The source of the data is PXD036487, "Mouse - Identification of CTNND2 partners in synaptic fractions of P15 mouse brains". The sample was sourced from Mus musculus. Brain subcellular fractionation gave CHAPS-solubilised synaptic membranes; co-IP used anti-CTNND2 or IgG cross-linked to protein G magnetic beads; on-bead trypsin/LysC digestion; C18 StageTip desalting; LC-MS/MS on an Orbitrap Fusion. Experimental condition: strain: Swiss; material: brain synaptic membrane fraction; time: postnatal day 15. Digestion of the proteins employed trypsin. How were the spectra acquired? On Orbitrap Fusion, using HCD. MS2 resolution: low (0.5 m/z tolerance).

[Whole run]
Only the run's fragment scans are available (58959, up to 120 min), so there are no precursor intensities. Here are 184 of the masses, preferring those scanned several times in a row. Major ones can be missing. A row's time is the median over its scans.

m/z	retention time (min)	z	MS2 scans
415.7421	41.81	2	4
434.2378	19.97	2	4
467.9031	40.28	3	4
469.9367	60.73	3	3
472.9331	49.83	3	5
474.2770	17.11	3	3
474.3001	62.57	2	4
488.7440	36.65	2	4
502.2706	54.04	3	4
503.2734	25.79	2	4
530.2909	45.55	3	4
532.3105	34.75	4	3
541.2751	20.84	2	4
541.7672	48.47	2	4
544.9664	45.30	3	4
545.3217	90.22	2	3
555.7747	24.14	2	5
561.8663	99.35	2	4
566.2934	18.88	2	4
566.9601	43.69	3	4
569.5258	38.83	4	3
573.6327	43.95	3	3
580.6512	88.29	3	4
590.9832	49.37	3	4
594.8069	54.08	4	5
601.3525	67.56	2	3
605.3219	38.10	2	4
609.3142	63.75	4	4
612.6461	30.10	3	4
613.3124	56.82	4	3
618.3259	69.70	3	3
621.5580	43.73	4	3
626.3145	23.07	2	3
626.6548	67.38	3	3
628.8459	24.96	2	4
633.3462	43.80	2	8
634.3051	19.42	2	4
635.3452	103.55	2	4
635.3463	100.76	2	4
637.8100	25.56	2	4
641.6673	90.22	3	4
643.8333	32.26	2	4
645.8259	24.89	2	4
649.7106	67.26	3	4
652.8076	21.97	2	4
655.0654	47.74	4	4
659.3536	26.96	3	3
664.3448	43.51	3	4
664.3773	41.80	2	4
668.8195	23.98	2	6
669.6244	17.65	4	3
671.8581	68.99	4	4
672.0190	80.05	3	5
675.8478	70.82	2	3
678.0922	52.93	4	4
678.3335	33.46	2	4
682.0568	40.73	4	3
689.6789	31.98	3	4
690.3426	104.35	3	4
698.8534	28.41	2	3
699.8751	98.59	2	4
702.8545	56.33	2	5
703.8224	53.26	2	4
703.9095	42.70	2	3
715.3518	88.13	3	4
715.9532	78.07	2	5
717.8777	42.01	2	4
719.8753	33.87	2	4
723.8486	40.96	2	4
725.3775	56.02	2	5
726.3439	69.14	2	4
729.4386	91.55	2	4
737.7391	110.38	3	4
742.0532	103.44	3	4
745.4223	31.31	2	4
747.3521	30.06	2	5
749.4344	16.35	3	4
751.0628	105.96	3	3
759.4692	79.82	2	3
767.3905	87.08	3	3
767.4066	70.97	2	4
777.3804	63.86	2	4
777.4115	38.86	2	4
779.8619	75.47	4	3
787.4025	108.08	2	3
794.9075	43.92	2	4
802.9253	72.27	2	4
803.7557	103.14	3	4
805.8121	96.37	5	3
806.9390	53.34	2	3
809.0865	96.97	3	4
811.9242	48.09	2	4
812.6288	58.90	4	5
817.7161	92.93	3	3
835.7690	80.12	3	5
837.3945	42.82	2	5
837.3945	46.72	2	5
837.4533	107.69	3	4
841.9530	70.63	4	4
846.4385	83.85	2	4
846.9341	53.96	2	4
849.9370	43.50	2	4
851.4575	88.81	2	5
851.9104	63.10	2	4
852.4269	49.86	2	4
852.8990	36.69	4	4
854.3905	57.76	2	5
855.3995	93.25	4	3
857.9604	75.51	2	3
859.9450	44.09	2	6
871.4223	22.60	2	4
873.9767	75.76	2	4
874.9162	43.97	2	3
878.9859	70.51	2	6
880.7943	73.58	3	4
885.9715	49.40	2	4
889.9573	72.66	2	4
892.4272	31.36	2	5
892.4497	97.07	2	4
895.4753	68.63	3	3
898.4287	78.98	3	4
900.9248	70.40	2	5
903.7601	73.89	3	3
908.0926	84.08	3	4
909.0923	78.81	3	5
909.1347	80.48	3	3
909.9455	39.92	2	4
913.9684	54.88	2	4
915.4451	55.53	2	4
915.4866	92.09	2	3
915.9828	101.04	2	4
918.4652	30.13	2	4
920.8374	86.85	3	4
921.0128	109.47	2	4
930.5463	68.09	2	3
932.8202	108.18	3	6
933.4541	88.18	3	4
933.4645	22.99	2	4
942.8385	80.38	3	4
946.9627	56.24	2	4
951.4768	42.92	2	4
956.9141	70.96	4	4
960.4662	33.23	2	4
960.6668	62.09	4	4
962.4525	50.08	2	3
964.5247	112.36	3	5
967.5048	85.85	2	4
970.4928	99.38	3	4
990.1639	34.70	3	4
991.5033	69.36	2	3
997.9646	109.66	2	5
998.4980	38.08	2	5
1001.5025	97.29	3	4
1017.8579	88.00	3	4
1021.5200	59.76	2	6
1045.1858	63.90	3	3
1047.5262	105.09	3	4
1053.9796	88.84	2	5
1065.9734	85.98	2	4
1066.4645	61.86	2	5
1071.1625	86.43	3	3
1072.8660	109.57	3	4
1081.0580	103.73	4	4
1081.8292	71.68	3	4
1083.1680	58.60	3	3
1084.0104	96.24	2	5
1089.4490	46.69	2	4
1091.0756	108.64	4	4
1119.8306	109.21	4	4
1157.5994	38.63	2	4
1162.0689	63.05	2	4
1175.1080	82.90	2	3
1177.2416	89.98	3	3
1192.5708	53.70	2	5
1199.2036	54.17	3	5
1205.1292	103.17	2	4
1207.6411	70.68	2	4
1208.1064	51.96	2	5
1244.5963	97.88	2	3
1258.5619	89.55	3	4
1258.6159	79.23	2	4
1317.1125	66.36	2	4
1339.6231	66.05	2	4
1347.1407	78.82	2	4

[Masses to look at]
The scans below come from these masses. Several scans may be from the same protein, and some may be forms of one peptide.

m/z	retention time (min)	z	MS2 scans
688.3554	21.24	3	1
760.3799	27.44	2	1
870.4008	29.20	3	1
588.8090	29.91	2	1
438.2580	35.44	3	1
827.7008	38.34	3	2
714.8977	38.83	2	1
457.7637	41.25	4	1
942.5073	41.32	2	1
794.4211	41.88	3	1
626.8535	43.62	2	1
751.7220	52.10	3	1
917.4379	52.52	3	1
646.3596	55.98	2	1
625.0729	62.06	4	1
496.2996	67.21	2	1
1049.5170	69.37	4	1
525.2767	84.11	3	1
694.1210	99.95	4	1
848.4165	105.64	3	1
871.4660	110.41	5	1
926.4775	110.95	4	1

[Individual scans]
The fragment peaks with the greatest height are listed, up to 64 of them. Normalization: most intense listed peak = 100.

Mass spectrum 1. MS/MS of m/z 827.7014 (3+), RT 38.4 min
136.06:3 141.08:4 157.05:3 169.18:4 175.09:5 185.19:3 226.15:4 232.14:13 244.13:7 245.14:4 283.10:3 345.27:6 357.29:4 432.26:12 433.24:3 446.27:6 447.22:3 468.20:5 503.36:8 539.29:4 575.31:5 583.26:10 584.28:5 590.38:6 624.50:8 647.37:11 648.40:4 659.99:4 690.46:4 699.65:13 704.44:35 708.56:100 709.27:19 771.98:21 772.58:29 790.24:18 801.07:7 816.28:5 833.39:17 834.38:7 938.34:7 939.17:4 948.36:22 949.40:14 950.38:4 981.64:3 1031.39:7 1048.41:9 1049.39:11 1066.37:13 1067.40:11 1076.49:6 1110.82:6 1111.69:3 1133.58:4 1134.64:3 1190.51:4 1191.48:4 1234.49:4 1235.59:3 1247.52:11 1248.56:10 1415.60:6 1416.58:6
Marked peaks: 232.14 -> y2 | 345.27 -> y3 | 432.26 -> y4 | 503.36 -> y5 | 590.38 -> y6 | 647.37 -> y7 | 704.44 -> y8 | 833.39 -> y9 | 948.36 -> y10 | 1076.49 -> y11 | 1133.58 -> y12 | 1190.51 -> y13 | 1247.52 -> y14 | 624.50 -> y14++ | 659.99 -> y15++ | 1415.60 -> y16 | 708.56 -> y16++ | 772.58 -> y18++ | 801.07 -> y19++ | 446.27 -> b5 | 938.34 -> b10 | 1066.37 -> b12 | 1234.49 -> b14 | 244.13 -> b3-H2O | 575.31 -> b6-H2O | 1048.41 -> b12-H2O | 1049.39 -> b12-NH3 | 699.65 -> y16-H2O++ or y16-NH3++ | 433.24 -> y4 isotope | 648.40 -> y7 isotope | 834.38 -> y9 isotope | 939.17 -> b10 isotope | 949.40 -> y10 isotope | 1067.40 -> b12 isotope | 1134.64 -> y12 isotope | 1191.48 -> y13 isotope | 1235.59 -> b14 isotope | 1248.56 -> y14 isotope | 1416.58 -> y16 isotope
Suggested sequence: SSSPSFNSSGGAPAGGGQDEGGSASLGR - 0.99
Protein: PDZ domain-containing protein 2 (Pdzd2, E9Q1M1)

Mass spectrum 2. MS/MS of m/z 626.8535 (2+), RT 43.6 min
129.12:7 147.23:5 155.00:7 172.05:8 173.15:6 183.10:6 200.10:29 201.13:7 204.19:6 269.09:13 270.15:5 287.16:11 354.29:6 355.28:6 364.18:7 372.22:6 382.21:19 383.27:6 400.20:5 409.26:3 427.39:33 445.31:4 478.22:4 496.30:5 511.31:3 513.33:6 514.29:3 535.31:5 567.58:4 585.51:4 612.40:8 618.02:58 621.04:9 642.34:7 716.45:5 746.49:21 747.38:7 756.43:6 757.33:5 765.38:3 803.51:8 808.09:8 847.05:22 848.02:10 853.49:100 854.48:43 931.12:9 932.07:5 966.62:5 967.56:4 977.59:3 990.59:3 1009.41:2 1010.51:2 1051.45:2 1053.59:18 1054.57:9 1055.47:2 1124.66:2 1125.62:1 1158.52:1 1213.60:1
Marked peaks: 612.40 -> y5 | 756.43 -> y7 | 853.49 -> y8 | 427.39 -> y8++ | 966.62 -> y9 | 1053.59 -> y10 | 1124.66 -> y11 | 200.10 -> b2 | 287.16 -> b3 | 400.20 -> b4 | 183.10 -> b2-NH3 | 269.09 -> b3-H2O | 382.21 -> b4-H2O | 172.05 -> a2 | 372.22 -> a4 | 618.02 -> parent-H2O++ | 854.48 -> y8 isotope | 967.56 -> y9 isotope | 1054.57 -> y10 isotope | 1125.62 -> y11 isotope
Suggested sequence: QASLPGSPQVLR - 0.99
Protein: PDZ domain-containing protein 2 (Pdzd2, E9Q1M1)

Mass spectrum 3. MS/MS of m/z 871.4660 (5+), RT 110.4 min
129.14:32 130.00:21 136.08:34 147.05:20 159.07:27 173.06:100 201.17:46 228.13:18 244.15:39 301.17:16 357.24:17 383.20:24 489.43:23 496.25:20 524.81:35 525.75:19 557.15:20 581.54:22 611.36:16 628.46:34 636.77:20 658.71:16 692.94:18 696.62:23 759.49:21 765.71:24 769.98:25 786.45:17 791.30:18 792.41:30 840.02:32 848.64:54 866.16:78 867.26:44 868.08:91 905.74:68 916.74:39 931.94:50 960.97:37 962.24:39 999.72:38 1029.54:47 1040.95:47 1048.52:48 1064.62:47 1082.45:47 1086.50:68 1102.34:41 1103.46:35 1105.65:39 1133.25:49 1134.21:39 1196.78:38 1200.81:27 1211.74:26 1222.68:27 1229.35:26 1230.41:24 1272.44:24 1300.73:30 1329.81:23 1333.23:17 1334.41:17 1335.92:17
Marked peaks: 147.05 -> y1 | 628.46 -> y6 | 383.20 -> y7++ | 496.25 -> y9++ | 916.74 -> y16++ | 696.62 -> y19+++ | 1272.44 -> y23++ | 759.49 -> b6 | 489.43 -> b8++ | 792.41 -> b14++ | 1133.25 -> b20++ | 1335.92 -> b36+++ | 611.36 -> y6-NH3 | 129.14 -> a1 or y1-H2O | 524.81 -> b9++ or y10++ | 581.54 -> b10++ or y11++ | 848.64 -> b15++ or y23+++ | 1048.52 -> y10 or b9 | 1064.62 -> y29+++ or b28+++ | 159.07 -> immonium W
Suggested sequence: RMNFPIFAALLGNHILPDEDLAAFHWSLLGPEHPLASLK as its M+2 isotope - 0.95
Protein: Constitutive coactivator of PPAR-gamma-like protein 2 (Fam120c, Q8C3F2)

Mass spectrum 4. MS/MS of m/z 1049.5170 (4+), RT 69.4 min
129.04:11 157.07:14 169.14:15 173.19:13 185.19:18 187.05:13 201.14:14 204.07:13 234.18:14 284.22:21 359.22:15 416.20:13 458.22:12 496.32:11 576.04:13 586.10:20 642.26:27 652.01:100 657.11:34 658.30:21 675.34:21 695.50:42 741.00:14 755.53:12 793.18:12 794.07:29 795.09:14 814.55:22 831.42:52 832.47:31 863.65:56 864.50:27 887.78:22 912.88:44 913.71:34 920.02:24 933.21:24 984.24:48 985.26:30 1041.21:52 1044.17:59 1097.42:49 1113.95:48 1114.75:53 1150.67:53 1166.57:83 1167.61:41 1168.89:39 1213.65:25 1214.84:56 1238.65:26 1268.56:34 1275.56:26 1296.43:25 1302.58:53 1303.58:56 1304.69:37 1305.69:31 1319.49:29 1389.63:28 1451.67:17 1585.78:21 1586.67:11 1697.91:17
Marked peaks: 234.18 -> y2 | 831.42 -> y8 | 416.20 -> y8++ | 1302.58 -> y13 | 652.01 -> y13++ | 1389.63 -> y14 | 695.50 -> y14++ | 1585.78 -> y16 | 1113.95 -> y22++ | 1268.56 -> b12 | 863.65 -> b16++ | 920.02 -> b17++ | 984.24 -> b18++ | 1097.42 -> b20++ | 129.04 -> y1-H2O | 201.14 -> a2 | 1697.91 -> a16 | 832.47 -> y8 isotope | 1586.67 -> y16 isotope
Suggested sequence: EVRPDSSETPAVTEQVLQPESLSQPVSPGTSEPESQGVSK as its M+2 isotope - 0.90
Protein: PDZ domain-containing protein 2 (Pdzd2, E9Q1M1)

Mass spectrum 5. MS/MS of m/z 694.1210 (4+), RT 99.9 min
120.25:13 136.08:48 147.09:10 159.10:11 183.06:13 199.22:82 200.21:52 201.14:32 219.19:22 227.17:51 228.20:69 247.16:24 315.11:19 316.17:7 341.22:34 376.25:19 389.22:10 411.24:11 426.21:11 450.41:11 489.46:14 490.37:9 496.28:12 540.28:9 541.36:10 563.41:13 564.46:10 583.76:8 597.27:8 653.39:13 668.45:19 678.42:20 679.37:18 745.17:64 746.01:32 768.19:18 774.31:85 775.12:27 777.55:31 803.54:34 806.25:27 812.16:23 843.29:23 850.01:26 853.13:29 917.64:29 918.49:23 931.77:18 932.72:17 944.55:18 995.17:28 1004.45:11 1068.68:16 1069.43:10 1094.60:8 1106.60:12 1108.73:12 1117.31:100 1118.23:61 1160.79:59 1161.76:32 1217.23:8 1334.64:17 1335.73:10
Marked peaks: 147.09 -> y1 | 450.41 -> y3 | 563.41 -> y4 | 678.42 -> y5 | 777.55 -> y6 | 389.22 -> y6++ | 489.46 -> y8++ | 1106.60 -> y9 | 1334.64 -> y11 | 597.27 -> y15+++ | 944.55 -> y16++ | 995.17 -> y17++ | 1117.31 -> y19++ | 745.17 -> y19+++ | 1160.79 -> y20++ | 774.31 -> y20+++ | 1217.23 -> y21++ | 850.01 -> y22+++ | 227.17 -> b2 | 341.22 -> b3 | 541.36 -> b5 | 199.22 -> a2 | 426.21 -> a4 | 1068.68 -> y18++ or b10-H2O | 120.25 -> immonium F | 1335.73 -> y11 isotope
Suggested sequence: ILNLSPFTVTDHTPMETVVDIFRK - 0.99
Protein: H(+)/Cl(-) exchange transporter 4 (Clcn4, Q61418)

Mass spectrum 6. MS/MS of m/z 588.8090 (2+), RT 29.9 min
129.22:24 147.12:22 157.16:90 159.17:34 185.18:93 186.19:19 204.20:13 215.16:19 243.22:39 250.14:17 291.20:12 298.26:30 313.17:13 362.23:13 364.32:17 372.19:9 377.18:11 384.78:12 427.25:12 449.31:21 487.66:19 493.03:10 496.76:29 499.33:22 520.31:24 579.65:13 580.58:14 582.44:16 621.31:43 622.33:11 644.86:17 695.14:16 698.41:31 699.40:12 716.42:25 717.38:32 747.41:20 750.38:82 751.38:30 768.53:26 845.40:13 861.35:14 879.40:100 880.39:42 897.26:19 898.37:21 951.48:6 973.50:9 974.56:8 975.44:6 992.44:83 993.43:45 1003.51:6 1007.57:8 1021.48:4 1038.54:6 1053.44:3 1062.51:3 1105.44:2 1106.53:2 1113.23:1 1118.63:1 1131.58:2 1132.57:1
Marked peaks: 147.12 -> y1 | 204.20 -> y2 | 291.20 -> y3 | 362.23 -> y4 | 449.31 -> y5 | 520.31 -> y6 | 621.31 -> y7 | 750.38 -> y8 | 879.40 -> y9 | 992.44 -> y10 | 496.76 -> y10++ | 185.18 -> b2 | 298.26 -> b3 | 427.25 -> b4 | 973.50 -> b10 | 157.16 -> a2 | 579.65 -> parent-H2O++ | 622.33 -> y7 isotope | 751.38 -> y8 isotope | 880.39 -> y9 isotope | 993.43 -> y10 isotope
Suggested sequence: ALLEETASASGK - 0.99
Protein: PDZ domain-containing protein 2 (Pdzd2, E9Q1M1)

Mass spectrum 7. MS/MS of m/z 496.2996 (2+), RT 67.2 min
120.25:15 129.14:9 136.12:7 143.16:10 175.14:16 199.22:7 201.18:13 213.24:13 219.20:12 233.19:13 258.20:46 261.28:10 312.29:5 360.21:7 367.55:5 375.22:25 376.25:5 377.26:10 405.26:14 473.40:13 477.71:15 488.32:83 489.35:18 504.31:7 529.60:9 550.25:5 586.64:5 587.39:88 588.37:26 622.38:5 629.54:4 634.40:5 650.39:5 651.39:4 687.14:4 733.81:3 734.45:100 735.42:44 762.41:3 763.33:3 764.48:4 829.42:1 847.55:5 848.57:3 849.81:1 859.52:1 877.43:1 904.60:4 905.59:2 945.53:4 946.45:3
Marked peaks: 175.14 -> y1 | 375.22 -> y3 | 488.32 -> y4 | 587.39 -> y5 | 734.45 -> y6 | 847.55 -> y7 | 904.60 -> y8 | 258.20 -> b3 | 405.26 -> b4 | 504.31 -> b5 | 377.26 -> a4 | 120.25 -> immonium F | 376.25 -> y3 isotope | 489.35 -> y4 isotope | 588.37 -> y5 isotope | 735.42 -> y6 isotope | 848.57 -> y7 isotope | 905.59 -> y8 isotope
Suggested sequence: SGLFVLTVR - 0.99
Protein: PDZ domain-containing protein 2 (Pdzd2, E9Q1M1)

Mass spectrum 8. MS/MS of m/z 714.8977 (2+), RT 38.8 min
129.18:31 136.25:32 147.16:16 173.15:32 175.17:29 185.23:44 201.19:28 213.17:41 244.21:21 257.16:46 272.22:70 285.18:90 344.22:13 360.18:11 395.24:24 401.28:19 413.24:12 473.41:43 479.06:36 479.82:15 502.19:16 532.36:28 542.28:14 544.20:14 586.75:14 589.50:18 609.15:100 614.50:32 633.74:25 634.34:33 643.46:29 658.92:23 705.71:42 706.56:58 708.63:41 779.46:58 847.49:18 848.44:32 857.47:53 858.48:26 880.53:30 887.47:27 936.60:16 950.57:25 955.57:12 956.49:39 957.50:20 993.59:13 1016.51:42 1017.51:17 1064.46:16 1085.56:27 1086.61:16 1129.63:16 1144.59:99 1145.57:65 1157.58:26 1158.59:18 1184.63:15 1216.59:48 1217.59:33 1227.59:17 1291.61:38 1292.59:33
Marked peaks: 175.17 -> y1 | 272.22 -> y2 | 401.28 -> y3 | 643.46 -> y5 | 857.47 -> y7 | 956.49 -> y8 | 479.06 -> y8++ | 1085.56 -> y9 | 1216.59 -> y10 | 609.15 -> y10++ | 213.17 -> b2 | 344.22 -> b3 | 1157.58 -> b10 | 185.23 -> a2 | 1129.63 -> a10 | 705.71 -> parent-H2O++ | 858.48 -> y7 isotope | 957.50 -> y8 isotope | 1086.61 -> y9 isotope | 1158.59 -> b10 isotope | 1217.59 -> y10 isotope
Suggested sequence: IVMEVTLNKEPR - 0.99
Protein: PDZ domain-containing protein 2 (Pdzd2, E9Q1M1)

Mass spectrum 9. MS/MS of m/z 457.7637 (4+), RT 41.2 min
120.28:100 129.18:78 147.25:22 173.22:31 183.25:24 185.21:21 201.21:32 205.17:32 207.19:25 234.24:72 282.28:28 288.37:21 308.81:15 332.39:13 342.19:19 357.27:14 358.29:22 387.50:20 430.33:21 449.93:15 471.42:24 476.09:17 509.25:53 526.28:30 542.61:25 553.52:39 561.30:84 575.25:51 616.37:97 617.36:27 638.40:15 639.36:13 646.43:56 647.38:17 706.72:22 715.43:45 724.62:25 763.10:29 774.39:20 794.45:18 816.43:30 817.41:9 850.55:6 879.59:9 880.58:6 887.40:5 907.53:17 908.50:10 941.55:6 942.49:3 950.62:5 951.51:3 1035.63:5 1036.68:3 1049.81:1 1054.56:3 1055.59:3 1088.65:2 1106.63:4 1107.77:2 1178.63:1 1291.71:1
Marked peaks: 147.25 -> y1 | 234.24 -> y2 | 575.25 -> y5 | 288.37 -> y5++ | 646.43 -> y6 | 774.39 -> y7 | 358.29 -> y10+++ | 706.72 -> y13++ | 763.10 -> y14++ | 509.25 -> y14+++ | 205.17 -> b2 | 941.55 -> b9 | 129.18 -> y1-H2O | 471.42 -> b9++ or y13+++ | 561.30 -> y16+++ or b16+++ | 120.28 -> immonium F | 647.38 -> y6 isotope | 942.49 -> b9 isotope
Suggested sequence: FGVISRPAIIKAPEDSK - 0.99
Protein: PDZ domain-containing protein 2 (Pdzd2, E9Q1M1)

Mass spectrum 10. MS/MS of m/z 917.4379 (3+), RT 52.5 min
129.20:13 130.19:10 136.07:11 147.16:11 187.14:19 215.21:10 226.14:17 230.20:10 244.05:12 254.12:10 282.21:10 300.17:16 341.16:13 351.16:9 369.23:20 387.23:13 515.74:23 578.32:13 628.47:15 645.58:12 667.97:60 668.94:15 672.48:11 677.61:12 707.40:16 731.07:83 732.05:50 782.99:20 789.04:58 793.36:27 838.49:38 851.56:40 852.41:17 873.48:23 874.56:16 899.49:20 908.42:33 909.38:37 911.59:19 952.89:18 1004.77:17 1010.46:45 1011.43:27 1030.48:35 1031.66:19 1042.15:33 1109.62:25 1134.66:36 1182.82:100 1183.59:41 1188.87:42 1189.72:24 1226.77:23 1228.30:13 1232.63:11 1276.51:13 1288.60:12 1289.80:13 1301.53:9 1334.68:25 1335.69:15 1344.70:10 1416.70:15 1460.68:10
Marked peaks: 147.16 -> y1 | 707.40 -> y7 | 838.49 -> y8 | 909.38 -> y9 | 1010.46 -> y10 | 1109.62 -> y11 | 1334.68 -> y13 | 667.97 -> y13++ | 1042.15 -> y20++ | 1182.82 -> y23++ | 187.14 -> b2 | 300.17 -> b3 | 387.23 -> b4 | 1301.53 -> b13 | 1416.70 -> b14 | 369.23 -> b4-H2O | 282.21 -> b3-H2O or y5++ | 789.04 -> y23+++ or y15++ | 911.59 -> parent-H2O+++ | 1011.43 -> y10 isotope | 1335.69 -> y13 isotope
Suggested sequence: EGLSPPSPSHSPQDPQVTAMSGSLSEK - 0.99
Protein: PDZ domain-containing protein 2 (Pdzd2, E9Q1M1)

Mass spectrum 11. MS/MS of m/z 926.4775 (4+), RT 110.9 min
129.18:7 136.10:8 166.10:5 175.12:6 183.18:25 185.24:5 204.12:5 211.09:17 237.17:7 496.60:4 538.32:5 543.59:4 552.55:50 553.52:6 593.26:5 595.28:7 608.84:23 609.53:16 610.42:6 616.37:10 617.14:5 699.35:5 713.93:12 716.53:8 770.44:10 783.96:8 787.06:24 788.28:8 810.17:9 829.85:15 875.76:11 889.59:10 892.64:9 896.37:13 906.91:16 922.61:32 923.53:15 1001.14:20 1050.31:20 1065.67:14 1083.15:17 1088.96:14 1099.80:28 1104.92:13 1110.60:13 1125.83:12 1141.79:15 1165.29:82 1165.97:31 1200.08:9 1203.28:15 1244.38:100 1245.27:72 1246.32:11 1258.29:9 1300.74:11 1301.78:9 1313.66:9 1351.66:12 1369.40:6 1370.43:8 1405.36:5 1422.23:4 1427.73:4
Marked peaks: 175.12 -> y1 | 616.37 -> y5 | 787.06 -> y14++ | 1001.14 -> y17++ | 1244.38 -> y21++ | 829.85 -> y21+++ | 1300.74 -> y22++ | 1369.40 -> y23++ | 1050.31 -> y27+++ | 1165.29 -> y30+++ | 211.09 -> b2 | 552.55 -> b10++ | 608.84 -> b11++ | 1313.66 -> b12 | 713.93 -> b13++ | 1427.73 -> y13-NH3 | 538.32 -> b5-NH3 | 183.18 -> a2 | 770.44 -> b14++ or y7-H2O | 136.10 -> immonium Y
Suggested sequence: PITQDNALLHLPLLYEWLQNSLREGGDSPEQR - 0.90
Protein: PDZ domain-containing protein 2 (Pdzd2, E9Q1M1)

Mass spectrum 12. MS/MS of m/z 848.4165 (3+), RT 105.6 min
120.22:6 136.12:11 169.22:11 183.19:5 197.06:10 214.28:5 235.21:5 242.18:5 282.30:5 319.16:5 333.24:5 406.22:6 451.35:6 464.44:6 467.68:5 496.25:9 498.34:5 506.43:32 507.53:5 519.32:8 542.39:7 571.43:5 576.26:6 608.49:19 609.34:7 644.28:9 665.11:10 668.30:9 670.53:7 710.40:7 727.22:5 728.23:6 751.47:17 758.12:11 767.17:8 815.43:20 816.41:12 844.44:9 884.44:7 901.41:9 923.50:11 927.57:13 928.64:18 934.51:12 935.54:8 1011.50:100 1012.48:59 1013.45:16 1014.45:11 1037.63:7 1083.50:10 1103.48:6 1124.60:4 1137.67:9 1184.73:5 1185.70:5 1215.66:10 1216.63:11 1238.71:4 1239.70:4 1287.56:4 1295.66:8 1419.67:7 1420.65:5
Marked peaks: 333.24 -> y3 | 496.25 -> y4 | 668.30 -> y6 | 1011.50 -> y9 | 506.43 -> y9++ | 1124.60 -> y10 | 1238.71 -> y11 | 1295.66 -> y12 | 242.18 -> b2 | 644.28 -> b6 | 844.44 -> b8 | 901.41 -> b9 | 1419.67 -> b14 | 710.40 -> b14++ | 728.23 -> b7-NH3 | 884.44 -> b9-NH3 | 1083.50 -> b11-H2O | 1287.56 -> b13-H2O | 758.12 -> b15-H2O++ | 214.28 -> a2 | 815.43 -> y7 or b16++ | 120.22 -> immonium F | 136.12 -> immonium Y | 1012.48 -> y9 isotope | 1420.65 -> b14 isotope
Suggested sequence: QLGDTETVGLSFGNIPVFGDYGEK - 0.99
Protein: PDZ domain-containing protein 2 (Pdzd2, E9Q1M1)

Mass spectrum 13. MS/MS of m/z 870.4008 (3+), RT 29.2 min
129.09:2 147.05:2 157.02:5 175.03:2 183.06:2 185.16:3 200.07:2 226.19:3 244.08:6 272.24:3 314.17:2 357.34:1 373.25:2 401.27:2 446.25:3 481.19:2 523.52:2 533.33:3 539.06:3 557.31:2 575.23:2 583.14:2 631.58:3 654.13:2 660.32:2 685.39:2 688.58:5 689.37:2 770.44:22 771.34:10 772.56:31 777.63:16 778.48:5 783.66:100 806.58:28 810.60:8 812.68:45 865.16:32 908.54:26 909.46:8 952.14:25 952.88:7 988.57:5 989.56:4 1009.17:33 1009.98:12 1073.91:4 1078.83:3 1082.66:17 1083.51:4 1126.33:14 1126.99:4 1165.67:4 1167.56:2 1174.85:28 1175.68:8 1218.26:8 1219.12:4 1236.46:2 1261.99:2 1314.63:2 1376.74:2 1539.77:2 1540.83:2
Against scan 1, the neutral mass is about 128.10 Da heavier. Shared peaks include scan 1's b5. Shifted by that mass, divided by the ion's charge: scan 1's y14++ to 688.58 (y15++ here), y16++ to 772.56 (y17++ here), y19++ to 865.16 (y20++ here).
Marked peaks: 481.19 -> y10++ | 688.58 -> y15++ | 772.56 -> y17++ | 865.16 -> y20++ | 908.54 -> y21++ | 952.14 -> y22++ | 1009.17 -> y23++ | 1082.66 -> y24++ | 1126.33 -> y25++ | 1174.85 -> y26++ | 783.66 -> y26+++ | 1218.26 -> y27++ | 812.68 -> y27+++ | 175.03 -> b2 | 446.25 -> b5 | 1165.67 -> y26-H2O++ | 777.63 -> y26-H2O+++ | 806.58 -> y27-H2O+++ | 157.02 -> b2-H2O | 244.08 -> b3-H2O | 575.23 -> b6-H2O
Suggested sequence: SSSPSFNSSGGAPAGGGQDEGGSASLGRK - 0.99
Protein: PDZ domain-containing protein 2 (Pdzd2, E9Q1M1)

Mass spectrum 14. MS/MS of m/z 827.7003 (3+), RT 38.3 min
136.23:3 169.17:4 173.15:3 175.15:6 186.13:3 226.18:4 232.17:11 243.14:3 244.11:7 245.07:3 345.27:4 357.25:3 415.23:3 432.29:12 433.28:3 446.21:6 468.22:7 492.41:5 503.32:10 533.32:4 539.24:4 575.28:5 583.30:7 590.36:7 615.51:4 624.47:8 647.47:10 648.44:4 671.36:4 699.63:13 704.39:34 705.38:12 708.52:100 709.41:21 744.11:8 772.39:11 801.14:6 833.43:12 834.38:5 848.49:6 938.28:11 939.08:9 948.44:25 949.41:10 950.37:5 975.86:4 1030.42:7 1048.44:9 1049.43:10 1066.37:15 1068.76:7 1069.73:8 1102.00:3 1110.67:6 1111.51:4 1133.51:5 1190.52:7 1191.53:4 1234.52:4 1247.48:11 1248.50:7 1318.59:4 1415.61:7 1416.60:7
The same precursor as scan 1 and at about the same time. Shared peaks include that scan's y12, y13, y14, y14++, y16, y16++, y18++ and y19++.
Marked peaks: 232.17 -> y2 | 345.27 -> y3 | 173.15 -> y3++ | 432.29 -> y4 | 503.32 -> y5 | 590.36 -> y6 | 647.47 -> y7 | 704.39 -> y8 | 833.43 -> y9 | 948.44 -> y10 | 1133.51 -> y12 | 1190.52 -> y13 | 1247.48 -> y14 | 624.47 -> y14++ | 1318.59 -> y15 | 1415.61 -> y16 | 708.52 -> y16++ | 744.11 -> y17++ | 772.39 -> y18++ | 801.14 -> y19++ | 1110.67 -> y25++ | 446.21 -> b5 | 938.28 -> b10 | 1066.37 -> b12 | 1234.52 -> b14 | 415.23 -> y4-NH3 | 699.63 -> y16-H2O++ | 244.11 -> b3-H2O | 575.28 -> b6-H2O | 1048.44 -> b12-H2O | 1049.43 -> b12-NH3 | 433.28 -> y4 isotope | 648.44 -> y7 isotope | 705.38 -> y8 isotope | 834.38 -> y9 isotope | 949.41 -> y10 isotope | 1191.53 -> y13 isotope | 1248.50 -> y14 isotope | 1416.60 -> y16 isotope
Suggested sequence: SSSPSFNSSGGAPAGGGQDEGGSASLGR - 0.99
Protein: PDZ domain-containing protein 2 (Pdzd2, E9Q1M1)

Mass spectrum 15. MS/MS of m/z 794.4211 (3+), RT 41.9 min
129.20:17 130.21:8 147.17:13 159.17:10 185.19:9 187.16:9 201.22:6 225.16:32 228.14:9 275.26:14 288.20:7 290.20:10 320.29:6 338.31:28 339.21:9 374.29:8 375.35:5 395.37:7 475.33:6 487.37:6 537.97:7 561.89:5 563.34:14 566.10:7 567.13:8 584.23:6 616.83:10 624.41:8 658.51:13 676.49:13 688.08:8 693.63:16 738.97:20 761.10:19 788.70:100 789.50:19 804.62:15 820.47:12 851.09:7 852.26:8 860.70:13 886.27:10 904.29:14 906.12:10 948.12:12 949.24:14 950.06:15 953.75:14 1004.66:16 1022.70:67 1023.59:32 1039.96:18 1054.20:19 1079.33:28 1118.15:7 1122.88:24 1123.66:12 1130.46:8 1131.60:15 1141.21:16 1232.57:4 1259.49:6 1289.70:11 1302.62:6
Marked peaks: 147.17 -> y1 | 275.26 -> y2 | 374.29 -> y3 | 487.37 -> y4 | 624.41 -> y5 | 1289.70 -> y11 | 1022.70 -> y18++ | 1079.33 -> y19++ | 1122.88 -> y20++ | 225.16 -> b2 | 338.31 -> b3 | 563.34 -> b5 | 676.49 -> b6 | 395.37 -> b7++ | 948.12 -> b17++ | 1004.66 -> b18++ | 1054.20 -> b19++ | 1118.15 -> b20++ | 320.29 -> b3-H2O | 537.97 -> b10-H2O++ | 616.83 -> y10++ or b12-H2O++ | 1131.60 -> y9 or b11-H2O | 788.70 -> parent-H2O+++
Suggested sequence: HSLPQLLDSTGTSQEYHIVKK - 0.99
Protein: PDZ domain-containing protein 2 (Pdzd2, E9Q1M1)

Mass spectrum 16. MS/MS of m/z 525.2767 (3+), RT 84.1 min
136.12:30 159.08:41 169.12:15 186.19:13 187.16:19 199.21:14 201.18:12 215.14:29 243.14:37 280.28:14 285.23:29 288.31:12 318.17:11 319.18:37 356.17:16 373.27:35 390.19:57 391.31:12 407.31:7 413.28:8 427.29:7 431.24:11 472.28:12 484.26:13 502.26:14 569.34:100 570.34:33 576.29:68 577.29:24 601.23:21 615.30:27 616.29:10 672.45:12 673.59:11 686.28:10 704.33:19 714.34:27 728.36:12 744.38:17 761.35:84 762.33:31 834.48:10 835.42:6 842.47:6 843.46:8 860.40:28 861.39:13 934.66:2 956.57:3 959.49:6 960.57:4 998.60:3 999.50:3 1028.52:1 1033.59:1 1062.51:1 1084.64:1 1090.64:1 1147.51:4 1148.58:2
Marked peaks: 319.18 -> y3 | 390.19 -> y4 | 576.29 -> y5 | 704.33 -> y6 | 761.35 -> y7 | 860.40 -> y8 | 959.49 -> y9 | 1090.64 -> y10 | 1147.51 -> y11 | 243.14 -> b2 | 356.17 -> b3 | 427.29 -> b4 | 484.26 -> b5 | 615.30 -> b6 | 714.34 -> b7 | 407.31 -> b8++ | 998.60 -> b10 | 686.28 -> y6-H2O | 843.46 -> y8-NH3 | 215.14 -> a2 | 159.08 -> immonium W | 391.31 -> y4 isotope | 577.29 -> y5 isotope | 616.29 -> b6 isotope | 762.33 -> y7 isotope | 861.39 -> y8 isotope | 960.57 -> y9 isotope | 999.50 -> b10 isotope | 1148.58 -> y11 isotope
Suggested sequence: LEIAGMVVGQWAGSR - 0.99
Protein: Constitutive coactivator of PPAR-gamma-like protein 2 (Fam120c, Q8C3F2)

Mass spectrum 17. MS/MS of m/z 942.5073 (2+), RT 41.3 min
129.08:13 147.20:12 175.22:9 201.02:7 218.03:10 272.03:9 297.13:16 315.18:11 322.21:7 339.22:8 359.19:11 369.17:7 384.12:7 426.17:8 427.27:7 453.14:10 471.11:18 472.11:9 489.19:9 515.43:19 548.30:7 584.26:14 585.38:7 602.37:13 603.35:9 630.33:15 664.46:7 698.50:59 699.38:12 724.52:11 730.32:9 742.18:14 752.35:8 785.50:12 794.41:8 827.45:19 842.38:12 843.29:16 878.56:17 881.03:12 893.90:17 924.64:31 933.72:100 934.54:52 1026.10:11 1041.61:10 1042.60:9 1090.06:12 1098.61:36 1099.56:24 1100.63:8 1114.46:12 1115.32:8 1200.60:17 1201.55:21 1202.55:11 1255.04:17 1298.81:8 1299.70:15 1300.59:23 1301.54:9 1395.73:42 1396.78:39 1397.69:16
Marked peaks: 218.03 -> y2 | 602.37 -> y6 | 730.32 -> y7 | 1041.61 -> y10 | 1098.61 -> y11 | 1298.81 -> y13 | 1395.73 -> y14 | 698.50 -> y14++ | 785.50 -> y16++ | 842.38 -> y17++ | 315.18 -> b3 | 489.19 -> b5 | 843.29 -> b9 | 129.08 -> y1-H2O | 584.26 -> y6-H2O | 297.13 -> b3-H2O | 384.12 -> b4-H2O | 471.11 -> b5-H2O | 933.72 -> parent-H2O++ | 585.38 -> y6-H2O isotope | 1099.56 -> y11 isotope | 1396.78 -> y14 isotope
Suggested sequence: EANSSPSLGTPLKSPSLAK - 0.99
Protein: PDZ domain-containing protein 2 (Pdzd2, E9Q1M1)

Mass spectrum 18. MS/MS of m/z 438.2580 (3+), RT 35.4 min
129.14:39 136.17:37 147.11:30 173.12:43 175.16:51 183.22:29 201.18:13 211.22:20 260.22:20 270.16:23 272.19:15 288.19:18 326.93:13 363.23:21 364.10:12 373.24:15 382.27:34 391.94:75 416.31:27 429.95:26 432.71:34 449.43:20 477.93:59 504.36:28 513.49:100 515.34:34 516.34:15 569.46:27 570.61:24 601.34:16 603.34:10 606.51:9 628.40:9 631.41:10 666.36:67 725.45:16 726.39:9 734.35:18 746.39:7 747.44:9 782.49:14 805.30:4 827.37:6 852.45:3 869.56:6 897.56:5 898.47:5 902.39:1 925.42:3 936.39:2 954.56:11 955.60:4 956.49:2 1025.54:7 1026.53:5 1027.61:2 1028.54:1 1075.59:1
Marked peaks: 175.16 -> y1 | 416.31 -> y3 | 515.34 -> y4 | 628.40 -> y5 | 725.45 -> y6 | 363.23 -> y6++ | 782.49 -> y7 | 391.94 -> y7++ | 954.56 -> y9 | 477.93 -> y9++ | 1025.54 -> y10 | 513.49 -> y10++ | 288.19 -> b3 | 504.36 -> y10-H2O++ | 270.16 -> b3-H2O | 147.11 -> a2 | 260.22 -> a3 | 449.43 -> y8++ or b10++ | 516.34 -> y4 isotope | 726.39 -> y6 isotope | 955.60 -> y9 isotope | 1026.53 -> y10 isotope
Suggested sequence: SSIAGDGPLVIKR - 0.99
Protein: PDZ domain-containing protein 2 (Pdzd2, E9Q1M1)

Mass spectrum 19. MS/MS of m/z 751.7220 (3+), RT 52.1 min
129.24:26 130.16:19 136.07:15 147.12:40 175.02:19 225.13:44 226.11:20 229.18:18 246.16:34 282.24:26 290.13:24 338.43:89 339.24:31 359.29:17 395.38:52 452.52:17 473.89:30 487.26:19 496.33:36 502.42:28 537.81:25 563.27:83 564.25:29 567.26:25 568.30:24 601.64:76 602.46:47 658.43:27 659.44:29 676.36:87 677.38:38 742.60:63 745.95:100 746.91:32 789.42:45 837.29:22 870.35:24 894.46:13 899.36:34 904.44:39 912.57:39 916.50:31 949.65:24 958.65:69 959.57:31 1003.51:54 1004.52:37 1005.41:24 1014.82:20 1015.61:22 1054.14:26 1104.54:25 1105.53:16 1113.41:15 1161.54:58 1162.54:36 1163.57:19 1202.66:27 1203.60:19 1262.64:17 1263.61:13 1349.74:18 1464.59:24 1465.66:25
Compared with scan 15, this peptide measures about 128.10 Da lighter. Recurring here: that scan's b2, b5, b6, b7++, b19++ and y1. Shifted by that mass, divided by the ion's charge: scan 15's y3 to 246.16 (y2 here), y4 to 359.29 (y3 here), y5 to 496.33 (y4 here), y11 to 1161.54 (y10 here), y18++ to 958.65 (y17++ here).
Marked peaks: 147.12 -> y1 | 246.16 -> y2 | 359.29 -> y3 | 496.33 -> y4 | 659.44 -> y5 | 916.50 -> y7 | 1003.51 -> y8 | 502.42 -> y8++ | 1104.54 -> y9 | 1161.54 -> y10 | 1262.64 -> y11 | 1349.74 -> y12 | 1464.59 -> y13 | 958.65 -> y17++ | 225.13 -> b2 | 563.27 -> b5 | 282.24 -> b5++ | 676.36 -> b6 | 395.38 -> b7++ | 904.44 -> b8 | 1465.66 -> b14 | 1054.14 -> b19++ | 229.18 -> y2-NH3 | 949.65 -> y17-H2O++ | 658.43 -> b6-H2O | 537.81 -> b10-H2O++ | 870.35 -> b16-H2O++ | 789.42 -> b7 or y14++ | 745.95 -> parent-H2O+++ | 136.07 -> immonium Y | 564.25 -> b5 isotope | 677.38 -> b6 isotope | 1105.53 -> y9 isotope | 1162.54 -> y10 isotope | 1263.61 -> y11 isotope
Suggested sequence: HSLPQLLDSTGTSQEYHIVK - 0.99
Protein: PDZ domain-containing protein 2 (Pdzd2, E9Q1M1)

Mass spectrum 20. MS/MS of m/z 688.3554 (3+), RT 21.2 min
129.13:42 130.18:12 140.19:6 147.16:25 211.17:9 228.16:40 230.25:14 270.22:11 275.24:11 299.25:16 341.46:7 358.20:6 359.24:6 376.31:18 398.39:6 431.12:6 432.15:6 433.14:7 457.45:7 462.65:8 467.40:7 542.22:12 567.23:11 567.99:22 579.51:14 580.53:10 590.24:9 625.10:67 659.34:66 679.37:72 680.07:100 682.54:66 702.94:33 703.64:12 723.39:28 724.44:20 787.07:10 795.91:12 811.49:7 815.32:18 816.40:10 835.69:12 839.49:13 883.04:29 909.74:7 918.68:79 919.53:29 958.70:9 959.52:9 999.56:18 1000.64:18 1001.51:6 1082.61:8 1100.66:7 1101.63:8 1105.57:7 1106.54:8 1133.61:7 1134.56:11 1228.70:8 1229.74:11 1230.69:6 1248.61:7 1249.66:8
Marked peaks: 147.16 -> y1 | 659.34 -> y7 | 1248.61 -> y13 | 625.10 -> y13++ | 795.91 -> y16++ | 839.49 -> y17++ | 883.04 -> y18++ | 918.68 -> y19++ | 228.16 -> b2 | 299.25 -> b3 | 815.32 -> b8 | 1082.61 -> b11 | 542.22 -> b11++ | 702.94 -> b14++ | 129.13 -> y1-H2O | 1133.61 -> y12-H2O | 1134.56 -> y12-NH3 | 787.07 -> y16-H2O++ | 211.17 -> b2-NH3 | 358.20 -> a4 | 816.40 -> b8 isotope
Suggested sequence: VQASSVKDPVAGHQPGGTAEK - 0.99
Protein: PDZ domain-containing protein 2 (Pdzd2, E9Q1M1)

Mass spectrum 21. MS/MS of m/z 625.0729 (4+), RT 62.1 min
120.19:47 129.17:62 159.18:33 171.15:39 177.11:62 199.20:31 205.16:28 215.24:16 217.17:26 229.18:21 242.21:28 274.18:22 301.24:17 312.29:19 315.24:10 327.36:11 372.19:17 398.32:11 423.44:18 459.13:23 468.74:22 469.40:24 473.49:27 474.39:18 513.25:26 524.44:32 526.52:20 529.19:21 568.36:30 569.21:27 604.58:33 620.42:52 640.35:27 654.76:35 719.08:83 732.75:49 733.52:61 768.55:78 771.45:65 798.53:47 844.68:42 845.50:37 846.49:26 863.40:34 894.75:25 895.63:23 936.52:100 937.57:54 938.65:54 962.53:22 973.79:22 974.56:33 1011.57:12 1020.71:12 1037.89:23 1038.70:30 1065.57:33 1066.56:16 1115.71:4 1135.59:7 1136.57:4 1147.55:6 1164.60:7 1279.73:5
Marked peaks: 524.44 -> y4 | 936.52 -> y8 | 468.74 -> y8++ | 1065.57 -> y9 | 1164.60 -> y10 | 1279.73 -> y11 | 640.35 -> y11++ | 732.75 -> y14++ | 768.55 -> y15++ | 459.13 -> b5 | 863.40 -> b9 | 962.53 -> b10 | 1147.55 -> b13 | 894.75 -> b19++ | 312.29 -> y2 or y5++ | 315.24 -> b3 or b7++ | 120.19 -> immonium F | 937.57 -> y8 isotope | 1066.56 -> y9 isotope
Suggested sequence: KEGSGLGFSVAGGADVEPESVLVHR - 0.99
Protein: PDZ domain-containing protein 2 (Pdzd2, E9Q1M1)

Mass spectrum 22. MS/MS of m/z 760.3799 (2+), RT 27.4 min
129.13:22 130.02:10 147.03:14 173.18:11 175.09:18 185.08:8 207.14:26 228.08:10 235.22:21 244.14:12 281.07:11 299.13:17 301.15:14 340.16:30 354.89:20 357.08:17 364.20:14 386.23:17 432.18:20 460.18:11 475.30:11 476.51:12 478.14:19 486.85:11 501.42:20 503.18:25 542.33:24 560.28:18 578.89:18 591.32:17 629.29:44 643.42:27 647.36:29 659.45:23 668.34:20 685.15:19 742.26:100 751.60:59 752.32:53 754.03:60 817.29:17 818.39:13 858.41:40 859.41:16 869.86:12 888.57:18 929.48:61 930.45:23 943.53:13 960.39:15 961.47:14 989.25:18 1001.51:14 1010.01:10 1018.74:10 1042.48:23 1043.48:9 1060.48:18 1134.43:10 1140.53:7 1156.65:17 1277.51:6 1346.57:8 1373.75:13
Marked peaks: 147.03 -> y1 | 386.23 -> y4 | 542.33 -> y5 | 858.41 -> y8 | 929.48 -> y9 | 1042.48 -> y10 | 1156.65 -> y11 | 578.89 -> y11++ | 235.22 -> b2 | 364.20 -> b3 | 478.14 -> b4 | 591.32 -> b5 | 1134.43 -> b10 | 1373.75 -> b13 | 129.13 -> y1-H2O | 460.18 -> b4-H2O | 960.39 -> b9-H2O | 207.14 -> a2 | 751.60 -> parent-H2O++ | 752.32 -> parent-NH3++ | 859.41 -> y8 isotope | 930.45 -> y9 isotope | 1043.48 -> y10 isotope
Suggested sequence: SFENLANSDRPAAK - 0.99
Protein: PDZ domain-containing protein 2 (Pdzd2, E9Q1M1)

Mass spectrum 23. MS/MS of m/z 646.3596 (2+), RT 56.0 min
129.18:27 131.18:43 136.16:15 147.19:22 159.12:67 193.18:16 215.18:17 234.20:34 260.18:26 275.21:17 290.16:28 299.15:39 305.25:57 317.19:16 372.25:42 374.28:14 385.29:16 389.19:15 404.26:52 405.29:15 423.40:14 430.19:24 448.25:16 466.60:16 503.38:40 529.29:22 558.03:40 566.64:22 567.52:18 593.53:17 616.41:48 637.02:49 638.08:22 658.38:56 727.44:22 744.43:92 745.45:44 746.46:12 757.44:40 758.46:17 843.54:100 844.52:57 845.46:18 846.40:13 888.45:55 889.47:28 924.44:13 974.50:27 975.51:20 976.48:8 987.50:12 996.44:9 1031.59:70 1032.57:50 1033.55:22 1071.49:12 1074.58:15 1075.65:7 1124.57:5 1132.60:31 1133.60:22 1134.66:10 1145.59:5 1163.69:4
Marked peaks: 147.19 -> y1 | 234.20 -> y2 | 305.25 -> y3 | 404.26 -> y4 | 503.38 -> y5 | 616.41 -> y6 | 744.43 -> y7 | 843.54 -> y8 | 974.50 -> y9 | 1031.59 -> y10 | 1132.60 -> y11 | 159.12 -> b2 | 260.18 -> b3 | 317.19 -> b4 | 448.25 -> b5 | 129.18 -> y1-H2O | 727.44 -> y7-NH3 | 593.53 -> y12-H2O++ | 299.15 -> b4-H2O | 430.19 -> b5-H2O | 529.29 -> b6-H2O | 131.18 -> a2 | 637.02 -> parent-H2O++ | 405.29 -> y4 isotope | 745.45 -> y7 isotope | 844.52 -> y8 isotope | 975.51 -> y9 isotope | 1032.57 -> y10 isotope | 1133.60 -> y11 isotope
Suggested sequence: SATGMVQLVVASK as its M+1 isotope - 0.99
Protein: PDZ domain-containing protein 2 (Pdzd2, E9Q1M1)

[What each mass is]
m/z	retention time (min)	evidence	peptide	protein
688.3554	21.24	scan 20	VQASSVKDPVAGHQPGGTAEK	Pdzd2
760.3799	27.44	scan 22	SFENLANSDRPAAK	Pdzd2
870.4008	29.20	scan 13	SSSPSFNSSGGAPAGGGQDEGGSASLGRK	Pdzd2
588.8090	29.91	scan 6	ALLEETASASGK	Pdzd2
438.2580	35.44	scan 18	SSIAGDGPLVIKR	Pdzd2
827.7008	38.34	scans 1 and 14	SSSPSFNSSGGAPAGGGQDEGGSASLGR	Pdzd2
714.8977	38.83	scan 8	IVMEVTLNKEPR	Pdzd2
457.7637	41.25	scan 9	FGVISRPAIIKAPEDSK	Pdzd2
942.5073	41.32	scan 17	EANSSPSLGTPLKSPSLAK	Pdzd2
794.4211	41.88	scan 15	HSLPQLLDSTGTSQEYHIVKK	Pdzd2
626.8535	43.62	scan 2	QASLPGSPQVLR	Pdzd2
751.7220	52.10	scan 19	HSLPQLLDSTGTSQEYHIVK	Pdzd2
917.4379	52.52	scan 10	EGLSPPSPSHSPQDPQVTAMSGSLSEK	Pdzd2
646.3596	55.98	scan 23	SATGMVQLVVASK as its M+1 isotope	Pdzd2
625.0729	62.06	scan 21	KEGSGLGFSVAGGADVEPESVLVHR	Pdzd2
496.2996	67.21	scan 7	SGLFVLTVR	Pdzd2
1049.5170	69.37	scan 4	EVRPDSSETPAVTEQVLQPESLSQPVSPGTSEPESQGVSK as its M+2 isotope	Pdzd2
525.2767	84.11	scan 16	LEIAGMVVGQWAGSR	Fam120c
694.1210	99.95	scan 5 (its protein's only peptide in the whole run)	ILNLSPFTVTDHTPMETVVDIFRK	Clcn4 (rests on one peptide)
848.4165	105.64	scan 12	QLGDTETVGLSFGNIPVFGDYGEK	Pdzd2
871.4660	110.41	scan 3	RMNFPIFAALLGNHILPDEDLAAFHWSLLGPEHPLASLK as its M+2 isotope	Fam120c
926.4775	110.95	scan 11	PITQDNALLHLPLLYEWLQNSLREGGDSPEQR	Pdzd2

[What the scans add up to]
- Scans 1, 2, 4, 6, 7, 8, 9, 10, 11, 12, 13, 14, 15, 17, 18, 19, 20, 21, 22 and 23: 19 peptides of PDZ domain-containing protein 2 (Pdzd2, E9Q1M1). These scans cover residues 2-33, 76-99, 219-235, 406-418, 544-564, 664-672, 692-720, 728-739, 840-858, 945-956, 1154-1174, 1239-1278, 1366-1377, 2187-2213, 2288-2301, 2586-2610 and 2727-2739 of its 2796 residues.
- Scans 3 and 16: 2 peptides of Constitutive coactivator of PPAR-gamma-like protein 2 (Fam120c, Q8C3F2). These scans cover residues 301-339 and 953-967 of its 1091 residues.